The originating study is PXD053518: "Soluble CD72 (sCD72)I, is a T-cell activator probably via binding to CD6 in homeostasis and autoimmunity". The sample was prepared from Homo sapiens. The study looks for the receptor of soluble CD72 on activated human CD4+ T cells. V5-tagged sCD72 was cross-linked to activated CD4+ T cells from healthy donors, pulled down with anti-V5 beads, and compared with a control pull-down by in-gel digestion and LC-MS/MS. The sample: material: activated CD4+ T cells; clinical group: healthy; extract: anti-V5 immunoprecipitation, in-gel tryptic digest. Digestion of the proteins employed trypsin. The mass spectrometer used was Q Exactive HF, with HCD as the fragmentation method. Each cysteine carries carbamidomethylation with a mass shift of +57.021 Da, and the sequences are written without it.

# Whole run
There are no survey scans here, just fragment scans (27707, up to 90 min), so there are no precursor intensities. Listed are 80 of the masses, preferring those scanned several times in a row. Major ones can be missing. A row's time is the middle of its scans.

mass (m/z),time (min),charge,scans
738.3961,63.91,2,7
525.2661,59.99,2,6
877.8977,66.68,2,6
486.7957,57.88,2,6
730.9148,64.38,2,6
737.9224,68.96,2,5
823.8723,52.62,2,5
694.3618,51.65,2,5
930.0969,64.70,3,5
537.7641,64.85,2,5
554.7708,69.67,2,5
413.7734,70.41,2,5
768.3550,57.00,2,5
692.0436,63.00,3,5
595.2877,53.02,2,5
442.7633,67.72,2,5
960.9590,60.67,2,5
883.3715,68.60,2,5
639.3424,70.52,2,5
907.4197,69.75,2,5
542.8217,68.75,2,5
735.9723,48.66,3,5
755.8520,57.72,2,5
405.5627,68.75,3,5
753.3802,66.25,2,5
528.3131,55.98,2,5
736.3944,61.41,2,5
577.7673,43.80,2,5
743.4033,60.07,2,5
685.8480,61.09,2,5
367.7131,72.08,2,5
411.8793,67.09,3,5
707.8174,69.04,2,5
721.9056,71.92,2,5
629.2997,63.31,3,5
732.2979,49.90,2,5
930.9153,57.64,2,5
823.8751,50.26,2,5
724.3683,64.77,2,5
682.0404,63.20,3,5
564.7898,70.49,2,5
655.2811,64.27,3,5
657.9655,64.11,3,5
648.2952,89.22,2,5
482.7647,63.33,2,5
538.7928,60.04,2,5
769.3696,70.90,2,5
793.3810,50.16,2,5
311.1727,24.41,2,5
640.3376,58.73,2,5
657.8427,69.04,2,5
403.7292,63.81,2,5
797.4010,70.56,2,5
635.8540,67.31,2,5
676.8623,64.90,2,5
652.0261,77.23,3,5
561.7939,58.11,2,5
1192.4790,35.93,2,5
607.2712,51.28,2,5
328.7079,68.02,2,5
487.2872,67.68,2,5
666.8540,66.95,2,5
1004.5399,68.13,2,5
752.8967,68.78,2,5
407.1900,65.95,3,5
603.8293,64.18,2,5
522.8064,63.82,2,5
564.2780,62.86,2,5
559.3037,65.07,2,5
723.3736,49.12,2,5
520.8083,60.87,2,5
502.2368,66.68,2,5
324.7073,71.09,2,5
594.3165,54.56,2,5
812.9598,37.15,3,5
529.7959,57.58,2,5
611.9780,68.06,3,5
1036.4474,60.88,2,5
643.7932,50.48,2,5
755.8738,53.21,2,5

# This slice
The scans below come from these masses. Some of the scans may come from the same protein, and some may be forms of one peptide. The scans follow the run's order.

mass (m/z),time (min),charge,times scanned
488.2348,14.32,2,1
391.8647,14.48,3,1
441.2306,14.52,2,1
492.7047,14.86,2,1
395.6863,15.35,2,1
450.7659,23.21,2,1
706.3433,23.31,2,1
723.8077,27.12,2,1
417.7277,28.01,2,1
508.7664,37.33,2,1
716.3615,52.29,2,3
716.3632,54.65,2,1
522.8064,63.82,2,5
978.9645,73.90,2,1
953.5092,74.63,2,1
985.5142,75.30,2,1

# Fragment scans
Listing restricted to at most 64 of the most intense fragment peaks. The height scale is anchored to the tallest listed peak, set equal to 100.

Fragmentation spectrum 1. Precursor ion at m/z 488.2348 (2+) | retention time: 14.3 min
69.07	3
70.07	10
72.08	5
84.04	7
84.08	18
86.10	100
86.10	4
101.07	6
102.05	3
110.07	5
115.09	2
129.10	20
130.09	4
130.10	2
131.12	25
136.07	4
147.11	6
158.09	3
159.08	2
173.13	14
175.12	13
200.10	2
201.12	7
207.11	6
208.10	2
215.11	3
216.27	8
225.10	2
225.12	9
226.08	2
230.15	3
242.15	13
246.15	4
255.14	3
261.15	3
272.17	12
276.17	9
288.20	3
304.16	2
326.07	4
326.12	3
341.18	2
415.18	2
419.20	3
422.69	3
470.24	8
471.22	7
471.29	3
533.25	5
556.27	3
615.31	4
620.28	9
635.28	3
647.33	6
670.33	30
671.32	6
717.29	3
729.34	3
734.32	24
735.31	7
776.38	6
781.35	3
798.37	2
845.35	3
Assigned peaks:
175.12	y1
272.17	y2
419.20	y3
533.25	y4
620.28	y5
734.32	y6
242.15	b2
158.09	y1-NH3
255.14	y2-NH3
670.33	y6-CH4SO
845.35	y7-NH3
422.69	y7-H2O²⁺
225.12	b2-NH3
70.07	immonium P
84.04	immonium Q-NH3
86.10	immonium L/I
101.07	immonium Q
Rank 1: IQNSNM[Oxidation]PR
Est. probability: 0.99

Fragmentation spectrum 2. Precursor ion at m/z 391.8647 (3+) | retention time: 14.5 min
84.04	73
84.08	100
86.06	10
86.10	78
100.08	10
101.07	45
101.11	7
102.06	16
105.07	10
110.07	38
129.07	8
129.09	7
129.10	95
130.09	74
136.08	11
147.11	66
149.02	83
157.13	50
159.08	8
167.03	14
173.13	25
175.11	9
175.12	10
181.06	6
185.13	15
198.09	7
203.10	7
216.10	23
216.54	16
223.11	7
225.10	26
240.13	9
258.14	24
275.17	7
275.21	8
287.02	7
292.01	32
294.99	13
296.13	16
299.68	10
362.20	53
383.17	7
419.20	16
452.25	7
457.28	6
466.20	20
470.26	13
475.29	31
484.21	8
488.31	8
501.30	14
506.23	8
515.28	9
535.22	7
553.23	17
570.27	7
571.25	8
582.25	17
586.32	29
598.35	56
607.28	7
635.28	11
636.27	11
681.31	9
Assigned peaks:
147.11	y1
275.17	y2
362.20	y3
475.29	y4
159.08	b2
296.13	b3
383.17	b4
484.21	b5
571.25	b6
129.10	y1-H2O
130.09	y1-NH3
258.14	y2-NH3
457.28	y4-H2O
586.32	y5-NH3
466.20	b5-H2O
553.23	b6-H2O
84.04	immonium Q-NH3
84.08	immonium K-NH3
86.10	immonium L/I
101.07	immonium Q
101.11	immonium K
110.07	immonium H
Rank 1: ASHSTSQLSQK
Est. probability: 0.99

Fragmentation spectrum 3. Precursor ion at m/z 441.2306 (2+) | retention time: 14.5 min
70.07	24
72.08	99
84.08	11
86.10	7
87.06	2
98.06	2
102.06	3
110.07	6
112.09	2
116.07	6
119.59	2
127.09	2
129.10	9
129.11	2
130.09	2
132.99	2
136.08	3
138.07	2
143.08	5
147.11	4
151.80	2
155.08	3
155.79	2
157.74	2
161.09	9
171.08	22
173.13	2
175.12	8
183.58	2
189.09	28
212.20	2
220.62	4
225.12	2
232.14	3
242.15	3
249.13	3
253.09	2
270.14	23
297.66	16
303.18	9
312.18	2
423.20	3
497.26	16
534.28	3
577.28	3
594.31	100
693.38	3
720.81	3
Assigned peaks:
175.12	y1
232.14	y2
303.18	y3
220.62	y4²⁺
497.26	y5
249.13	y5²⁺
594.31	y6
297.66	y6²⁺
693.38	y7
189.09	b2
577.28	y6-NH3
171.08	b2-H2O
270.14	b3-H2O
161.09	a2
127.09	int(PG-CO)
155.08	int(PG)
70.07	immonium P
72.08	immonium V
110.07	immonium H
112.09	immonium R-NH3
129.11	immonium R
Rank 1: STVPGHAGR
Est. probability: 0.99

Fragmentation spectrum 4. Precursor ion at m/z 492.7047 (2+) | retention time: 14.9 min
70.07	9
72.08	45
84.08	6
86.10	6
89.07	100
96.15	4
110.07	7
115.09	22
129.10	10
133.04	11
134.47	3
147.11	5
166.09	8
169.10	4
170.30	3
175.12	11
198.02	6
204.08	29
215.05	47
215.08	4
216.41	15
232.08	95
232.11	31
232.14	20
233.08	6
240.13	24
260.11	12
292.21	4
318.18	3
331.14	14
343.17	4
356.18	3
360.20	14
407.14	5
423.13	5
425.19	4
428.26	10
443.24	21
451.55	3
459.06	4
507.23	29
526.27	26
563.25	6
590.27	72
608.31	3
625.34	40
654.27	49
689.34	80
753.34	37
Assigned peaks:
175.12	y1
232.14	y2
360.20	y3
507.23	y4
654.27	y5
753.34	y6
232.08	b2
331.14	b3
343.17	y3-NH3
443.24	y4-CH4SO
590.27	y5-CH4SO
689.34	y6-CH4SO
204.08	a2
407.14	int(CVM[Oxidation])
423.13	int(M[Oxidation]M[Oxidation]Q)
72.08	immonium V
133.04	immonium C(cam)
Rank 1: ACVM[Oxidation]M[Oxidation]QGR
Est. probability: 0.99

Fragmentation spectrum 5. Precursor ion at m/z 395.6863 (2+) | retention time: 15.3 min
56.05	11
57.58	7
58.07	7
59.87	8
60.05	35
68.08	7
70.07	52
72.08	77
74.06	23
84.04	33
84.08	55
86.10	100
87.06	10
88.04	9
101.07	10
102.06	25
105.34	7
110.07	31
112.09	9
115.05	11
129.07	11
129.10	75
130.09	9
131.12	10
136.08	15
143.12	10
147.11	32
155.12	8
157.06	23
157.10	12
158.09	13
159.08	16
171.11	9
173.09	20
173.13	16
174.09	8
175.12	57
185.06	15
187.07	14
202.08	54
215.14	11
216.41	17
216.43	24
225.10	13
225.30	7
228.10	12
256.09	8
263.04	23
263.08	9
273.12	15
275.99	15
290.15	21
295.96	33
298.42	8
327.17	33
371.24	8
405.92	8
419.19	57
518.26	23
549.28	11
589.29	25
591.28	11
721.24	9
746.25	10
Assigned peaks:
175.12	y1
290.15	y2
419.19	y3
518.26	y4
589.29	y5
202.08	b2
273.12	b3
158.09	y1-NH3
185.06	b2-NH3
256.09	b3-NH3
60.05	a1
174.09	a2
72.08	immonium V
84.04	immonium E-H2O
87.06	immonium N
88.04	immonium D
102.06	immonium E
112.09	immonium R-NH3
Rank 1: SNAVEDR
Est. probability: 0.99

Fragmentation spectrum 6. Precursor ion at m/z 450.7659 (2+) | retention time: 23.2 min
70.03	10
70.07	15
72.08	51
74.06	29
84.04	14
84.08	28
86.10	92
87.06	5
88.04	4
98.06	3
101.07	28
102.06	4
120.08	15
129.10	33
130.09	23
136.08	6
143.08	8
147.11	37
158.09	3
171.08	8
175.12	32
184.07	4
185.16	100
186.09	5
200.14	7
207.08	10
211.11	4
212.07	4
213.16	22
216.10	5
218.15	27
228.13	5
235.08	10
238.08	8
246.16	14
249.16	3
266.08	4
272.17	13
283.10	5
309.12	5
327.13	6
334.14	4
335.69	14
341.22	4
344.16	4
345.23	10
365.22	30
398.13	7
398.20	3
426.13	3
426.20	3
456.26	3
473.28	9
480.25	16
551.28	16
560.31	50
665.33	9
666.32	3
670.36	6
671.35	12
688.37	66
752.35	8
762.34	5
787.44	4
Assigned peaks:
175.12	y1
246.16	y2
345.23	y3
473.28	y4
560.31	y5
688.37	y6
787.44	y7
213.16	b2
341.22	b3
158.09	y1-NH3
456.26	y4-NH3
670.36	y6-H2O
671.35	y6-NH3
335.69	y6-H2O²⁺
185.16	a2
200.14	int(VQ-CO)
216.10	int(QS)
228.13	int(VQ)
344.16	int(QSQ)
72.08	immonium V
84.04	immonium Q-NH3
86.10	immonium L/I
101.07	immonium Q
Rank 1: LVQSQVAR
Est. probability: 0.99
Probable second peptide in the scan: M[Oxidation]SNADFAK, 2+, precursor 450.20. Ions: y1 147.11, y2 218.15, b2 235.08, y3 365.22, y4 480.25, y5 551.28, y6 665.33, y7 752.35

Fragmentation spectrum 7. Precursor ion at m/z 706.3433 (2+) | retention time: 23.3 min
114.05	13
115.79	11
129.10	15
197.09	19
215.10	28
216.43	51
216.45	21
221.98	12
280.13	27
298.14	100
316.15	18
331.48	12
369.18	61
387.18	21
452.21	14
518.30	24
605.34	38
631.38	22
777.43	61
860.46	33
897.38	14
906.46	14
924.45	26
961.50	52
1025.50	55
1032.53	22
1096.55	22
Assigned peaks:
518.30	y5
605.34	y6
777.43	y8
924.45	y9
1025.50	y10
1096.55	y11
114.05	b1
215.10	b2
316.15	b3
387.18	b4
129.10	y1-H2O
860.46	y9-CH4SO
906.46	y9-H2O
961.50	y10-CH4SO
197.09	b2-H2O
298.14	b3-H2O
369.18	b4-H2O
Rank 1: [Acetyl]-ATTATM[Oxidation]ATSGSARK
Est. probability: 0.99

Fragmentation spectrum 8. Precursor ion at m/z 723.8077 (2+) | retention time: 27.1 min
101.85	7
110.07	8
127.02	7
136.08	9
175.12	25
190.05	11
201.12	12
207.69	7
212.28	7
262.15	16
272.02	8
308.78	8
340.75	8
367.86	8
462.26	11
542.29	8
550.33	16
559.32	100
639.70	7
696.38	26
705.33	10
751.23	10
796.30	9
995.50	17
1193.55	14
Assigned peaks:
175.12	y1
262.15	y2
462.26	y4
559.32	y5
696.38	y6
995.50	y9
190.05	b1
751.23	b6
542.29	y5-NH3
201.12	int(SI)
110.07	immonium H
Rank 1: [Acetyl]-M[Oxidation]DM[Oxidation]GNQHPSISR
Est. probability: 0.99

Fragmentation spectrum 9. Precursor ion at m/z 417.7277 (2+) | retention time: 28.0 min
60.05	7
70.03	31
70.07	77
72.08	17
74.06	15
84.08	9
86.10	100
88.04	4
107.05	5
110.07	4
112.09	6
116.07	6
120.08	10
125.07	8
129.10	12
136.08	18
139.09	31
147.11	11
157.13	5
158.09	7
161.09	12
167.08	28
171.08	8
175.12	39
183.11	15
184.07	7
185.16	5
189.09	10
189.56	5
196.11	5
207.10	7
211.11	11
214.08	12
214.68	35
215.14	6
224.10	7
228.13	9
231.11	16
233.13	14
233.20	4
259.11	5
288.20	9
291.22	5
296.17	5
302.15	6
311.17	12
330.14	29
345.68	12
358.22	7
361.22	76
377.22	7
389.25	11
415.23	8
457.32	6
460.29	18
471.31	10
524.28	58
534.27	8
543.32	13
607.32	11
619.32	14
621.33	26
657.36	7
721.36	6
Assigned peaks:
175.12	y1
288.20	y2
389.25	y3
460.29	y4
607.32	y5
721.36	y6
228.13	b2
158.09	y1-NH3
543.32	y5-CH4SO
657.36	y6-CH4SO
211.11	b2-NH3
311.17	b3-CH4SO
74.06	immonium T
86.10	immonium L/I
112.09	immonium R-NH3
Rank 1: LNM[Oxidation]ATLR
Est. probability: 0.99

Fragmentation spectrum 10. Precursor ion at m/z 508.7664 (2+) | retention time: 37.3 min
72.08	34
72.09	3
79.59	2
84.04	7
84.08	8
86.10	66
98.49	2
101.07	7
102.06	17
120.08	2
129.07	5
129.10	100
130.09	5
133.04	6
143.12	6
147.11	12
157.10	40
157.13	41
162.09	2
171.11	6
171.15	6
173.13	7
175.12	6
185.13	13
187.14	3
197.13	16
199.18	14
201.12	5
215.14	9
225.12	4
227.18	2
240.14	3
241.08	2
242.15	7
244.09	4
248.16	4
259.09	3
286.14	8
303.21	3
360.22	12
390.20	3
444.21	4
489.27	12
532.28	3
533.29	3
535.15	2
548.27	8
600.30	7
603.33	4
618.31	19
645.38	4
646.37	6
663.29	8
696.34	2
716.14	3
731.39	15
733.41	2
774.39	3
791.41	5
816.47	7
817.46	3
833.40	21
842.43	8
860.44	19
Assigned peaks:
147.11	y1
303.21	y3
360.22	y4
489.27	y5
618.31	y6
731.39	y7
860.44	y8
157.10	b2
286.14	b3
130.09	y1-NH3
600.30	y6-H2O
842.43	y8-H2O
129.10	a2
241.08	int(EE-H2O)
244.09	int(EGG)
259.09	int(EE)
72.08	immonium V
84.04	immonium E-H2O
84.08	immonium K-NH3
86.10	immonium L/I
102.06	immonium E
Rank 1: GVEIEEGGVK
Est. probability: 0.99

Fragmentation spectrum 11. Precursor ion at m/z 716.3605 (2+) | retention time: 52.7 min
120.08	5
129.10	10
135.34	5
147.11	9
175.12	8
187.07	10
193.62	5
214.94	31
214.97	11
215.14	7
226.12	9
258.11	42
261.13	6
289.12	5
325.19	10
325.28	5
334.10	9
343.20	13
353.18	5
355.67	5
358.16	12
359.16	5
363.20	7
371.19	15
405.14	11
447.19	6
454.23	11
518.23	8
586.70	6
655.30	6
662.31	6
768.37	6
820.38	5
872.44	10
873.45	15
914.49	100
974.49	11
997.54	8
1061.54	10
Assigned peaks:
147.11	y1
914.49	y8
1061.54	y9
187.07	b2
258.11	b3
371.19	b4
518.23	b5
129.10	y1-H2O
353.18	b4-H2O
454.23	b5-CH4SO
343.20	a4
226.12	int(PQ)
261.13	int(LM[Oxidation])
447.19	int(DALM[Oxidation])
Rank 1: ADALM[Oxidation]PQETQALK
Est. probability: 0.90
Probable second peptide in the scan: IEDVTPIPSDSTR, 2+, precursor 715.36. Ions: y1 175.12, b3 358.16, y3 363.20, y6 662.31, y8 872.44

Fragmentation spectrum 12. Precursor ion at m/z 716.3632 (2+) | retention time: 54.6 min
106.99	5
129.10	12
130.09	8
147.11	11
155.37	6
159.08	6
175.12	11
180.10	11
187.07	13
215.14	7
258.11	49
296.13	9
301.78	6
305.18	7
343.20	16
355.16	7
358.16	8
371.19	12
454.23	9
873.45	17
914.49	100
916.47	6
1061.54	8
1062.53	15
Same precursor as scan 11, but 2 min later. Recurring here: that scan's b2, b3, b4, y1, y8 and y9.
Assigned peaks:
147.11	y1
914.49	y8
1061.54	y9
187.07	b2
258.11	b3
371.19	b4
129.10	y1-H2O
130.09	y1-NH3
454.23	b5-CH4SO
159.08	a2
343.20	a4
355.16	int(PQE)
Rank 1: ADALM[Oxidation]PQETQALK
Est. probability: 0.90

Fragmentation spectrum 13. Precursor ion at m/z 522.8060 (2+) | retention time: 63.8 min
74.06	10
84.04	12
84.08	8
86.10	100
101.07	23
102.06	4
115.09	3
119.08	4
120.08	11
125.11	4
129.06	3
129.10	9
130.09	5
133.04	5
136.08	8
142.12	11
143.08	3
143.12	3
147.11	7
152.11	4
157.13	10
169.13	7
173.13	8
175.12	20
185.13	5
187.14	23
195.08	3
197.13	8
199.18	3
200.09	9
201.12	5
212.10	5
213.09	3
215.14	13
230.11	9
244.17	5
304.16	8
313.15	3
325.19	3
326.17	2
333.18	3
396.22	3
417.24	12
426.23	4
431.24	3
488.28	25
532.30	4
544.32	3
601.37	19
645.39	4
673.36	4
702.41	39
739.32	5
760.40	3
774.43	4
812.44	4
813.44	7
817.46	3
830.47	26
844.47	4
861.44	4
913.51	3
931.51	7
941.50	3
Assigned peaks:
175.12	y1
304.16	y2
417.24	y3
488.28	y4
601.37	y5
702.41	y6
830.47	y7
931.51	y8
215.14	b2
813.44	y7-NH3
913.51	y8-H2O
197.13	b2-H2O
325.19	b3-H2O
326.17	b3-NH3
426.23	b4-H2O
187.14	a2
212.10	int(TQ-H2O)
230.11	int(TQ)
74.06	immonium T
84.04	immonium E-H2O
86.10	immonium L/I
101.07	immonium Q
102.06	immonium E
Rank 1: LTQTLAIER
Est. probability: 0.99
Probable second peptide in the scan: ALTSELANAR, 2+, precursor 523.29. Ions: b2 185.13, y4 431.24, y5 544.32, y7 760.40, y8 861.44

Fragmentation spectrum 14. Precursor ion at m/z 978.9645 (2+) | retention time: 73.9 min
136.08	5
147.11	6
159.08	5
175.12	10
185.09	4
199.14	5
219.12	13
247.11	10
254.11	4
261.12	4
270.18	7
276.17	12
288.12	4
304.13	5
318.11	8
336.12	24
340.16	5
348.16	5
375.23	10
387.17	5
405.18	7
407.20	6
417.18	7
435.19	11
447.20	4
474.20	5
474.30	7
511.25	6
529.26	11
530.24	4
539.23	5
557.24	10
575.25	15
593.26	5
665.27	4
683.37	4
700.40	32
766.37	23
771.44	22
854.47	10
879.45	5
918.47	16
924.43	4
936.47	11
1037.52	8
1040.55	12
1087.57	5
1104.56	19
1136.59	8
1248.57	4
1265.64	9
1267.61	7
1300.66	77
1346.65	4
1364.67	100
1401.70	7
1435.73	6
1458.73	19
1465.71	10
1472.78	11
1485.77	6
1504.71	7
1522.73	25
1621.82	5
Assigned peaks:
175.12	y1
276.17	y2
375.23	y3
474.30	y4
700.40	y6
771.44	y7
918.47	y8
1104.56	y9
1267.61	y10
1364.67	y11
1465.71	y12
1522.73	y13
1621.82	y14
336.12	b3
435.19	b4
593.26	b6
683.37	y6-NH3
1040.55	y9-CH4SO
1300.66	y11-CH4SO
1346.65	y11-H2O
1458.73	y13-CH4SO
1504.71	y13-H2O
318.11	b3-H2O
417.18	b4-H2O
474.20	b5-H2O
529.26	b6-CH4SO
575.25	b6-H2O
407.20	a4
159.08	int(GT)
199.14	int(VV)
219.12	int(M[Oxidation]V-CO)
247.11	int(M[Oxidation]V)
261.12	int(PY)
304.13	int(M[Oxidation]VG)
348.16	int(TM[Oxidation]V)
405.18	int(TM[Oxidation]VG)
447.20	int(PYW)
665.27	int(PYWM[Oxidation]A)
136.08	immonium Y
Rank 1: STM[Oxidation]VGTPYWM[Oxidation]APEVVTR
Est. probability: 0.99

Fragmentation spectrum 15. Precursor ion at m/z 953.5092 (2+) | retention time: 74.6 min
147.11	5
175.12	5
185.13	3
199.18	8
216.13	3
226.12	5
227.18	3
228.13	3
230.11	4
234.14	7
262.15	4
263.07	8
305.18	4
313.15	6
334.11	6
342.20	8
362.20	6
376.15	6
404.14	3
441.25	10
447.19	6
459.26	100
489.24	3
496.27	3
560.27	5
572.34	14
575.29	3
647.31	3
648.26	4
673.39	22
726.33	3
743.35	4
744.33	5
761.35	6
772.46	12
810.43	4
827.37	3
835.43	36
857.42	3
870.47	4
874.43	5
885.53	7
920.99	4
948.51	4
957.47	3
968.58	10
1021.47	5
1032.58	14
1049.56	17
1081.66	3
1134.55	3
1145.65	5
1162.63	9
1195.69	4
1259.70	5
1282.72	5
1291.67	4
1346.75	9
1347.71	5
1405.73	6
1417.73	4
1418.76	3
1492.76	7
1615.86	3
Assigned peaks:
147.11	y1
234.14	y2
305.18	y3
362.20	y4
459.26	y5
572.34	y6
673.39	y7
772.46	y8
885.53	y9
1032.58	y10
1145.65	y11
1259.70	y12
1346.75	y13
227.18	b2
342.20	b3
489.24	b4
560.27	b5
647.31	b6
761.35	b7
874.43	b8
1021.47	b9
1134.55	b10
216.13	y2-H2O
441.25	y5-H2O
968.58	y10-CH4SO
1081.66	y11-CH4SO
743.35	b7-H2O
744.33	b7-NH3
810.43	b8-CH4SO
857.42	b8-NH3
957.47	b9-CH4SO
199.18	a2
226.12	int(PGA)
228.13	int(NI)
263.07	int(DM[Oxidation])
313.15	int(PGAS)
334.11	int(DM[Oxidation]A)
376.15	int(LDM[Oxidation])
447.19	int(LDM[Oxidation]A)
Rank 1: ILDM[Oxidation]ASNIM[Oxidation]IVTLPGASK
Est. probability: 0.90

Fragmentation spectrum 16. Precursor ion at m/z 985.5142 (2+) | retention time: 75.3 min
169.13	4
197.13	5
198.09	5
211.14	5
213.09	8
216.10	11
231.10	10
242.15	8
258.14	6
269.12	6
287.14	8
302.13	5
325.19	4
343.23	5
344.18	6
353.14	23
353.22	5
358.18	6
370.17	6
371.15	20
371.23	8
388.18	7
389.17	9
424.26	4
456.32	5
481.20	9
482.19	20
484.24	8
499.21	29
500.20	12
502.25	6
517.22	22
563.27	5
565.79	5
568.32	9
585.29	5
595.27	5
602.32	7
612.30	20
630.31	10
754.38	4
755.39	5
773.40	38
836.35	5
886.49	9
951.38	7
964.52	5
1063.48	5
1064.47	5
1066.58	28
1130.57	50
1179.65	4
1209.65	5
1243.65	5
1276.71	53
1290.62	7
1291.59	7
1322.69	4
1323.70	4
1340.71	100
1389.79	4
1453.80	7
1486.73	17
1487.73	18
Assigned peaks:
563.27	y5
773.40	y7
886.49	y8
1130.57	y10
565.79	y10²⁺
1243.65	y11
1340.71	y12
1453.80	y13
216.10	b2
287.14	b3
388.18	b4
517.22	b5
630.31	b6
258.14	y2-H2O
755.39	y7-H2O
1066.58	y10-CH4SO
1276.71	y12-CH4SO
1322.69	y12-H2O
198.09	b2-H2O
269.12	b3-H2O
370.17	b4-H2O
371.15	b4-NH3
499.21	b5-H2O
500.20	b5-NH3
612.30	b6-H2O
602.32	a6
211.14	int(IP)
213.09	int(TE-H2O)
231.10	int(TE)
302.13	int(ATE)
344.18	int(TEI)
358.18	int(LPM[Oxidation])
389.17	int(SATE)
1323.70	y12-H2O isotope
Rank 1: QSATEIPLPM[Oxidation]LPLADTEK
Est. probability: 0.99

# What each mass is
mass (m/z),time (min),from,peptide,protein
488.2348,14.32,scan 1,IQNSNM[Oxidation]PR,GBP4
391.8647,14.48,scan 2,ASHSTSQLSQK,WDR37
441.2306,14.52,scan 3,STVPGHAGR,PNP
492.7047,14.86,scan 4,ACVM[Oxidation]M[Oxidation]QGR,PNP
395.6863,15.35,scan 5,SNAVEDR,CELF2
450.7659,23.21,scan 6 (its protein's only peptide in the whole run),LVQSQVAR,LMF2 (rests on one peptide)
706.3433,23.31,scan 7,[Acetyl]-ATTATM[Oxidation]ATSGSARK,EIF4A3
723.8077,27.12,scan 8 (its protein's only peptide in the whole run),[Acetyl]-M[Oxidation]DM[Oxidation]GNQHPSISR,BAG5 (rests on one peptide)
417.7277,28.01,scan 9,LNM[Oxidation]ATLR,DHX9
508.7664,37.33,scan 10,GVEIEEGGVK,SEPTIN1
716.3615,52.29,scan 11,ADALM[Oxidation]PQETQALK,SEPTIN1
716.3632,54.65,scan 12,ADALM[Oxidation]PQETQALK,SEPTIN1
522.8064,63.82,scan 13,LTQTLAIER,SEPTIN1
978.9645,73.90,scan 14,STM[Oxidation]VGTPYWM[Oxidation]APEVVTR,PAK2 (or a close relative)
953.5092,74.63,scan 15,ILDM[Oxidation]ASNIM[Oxidation]IVTLPGASK,GBP4
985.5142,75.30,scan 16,QSATEIPLPM[Oxidation]LPLADTEK,SEPTIN1

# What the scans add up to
- Scans 1 and 15: 2 peptides of Guanylate-binding protein 4 (GBP4, Q96PP9). These scans cover residues 229-236 and 610-627 of its 640 residues.
- Scans 3 and 4: 2 peptides of Purine nucleoside phosphorylase (PNP, P00491). These scans cover residues 59-67 and 77-84 of its 289 residues.
- Scans 10, 11, 12, 13 and 16: 4 peptides of Septin-1 (SEPTIN1, Q8WYJ6). These scans cover residues 68-76, 78-87, 177-189 and 319-336 of its 372 residues.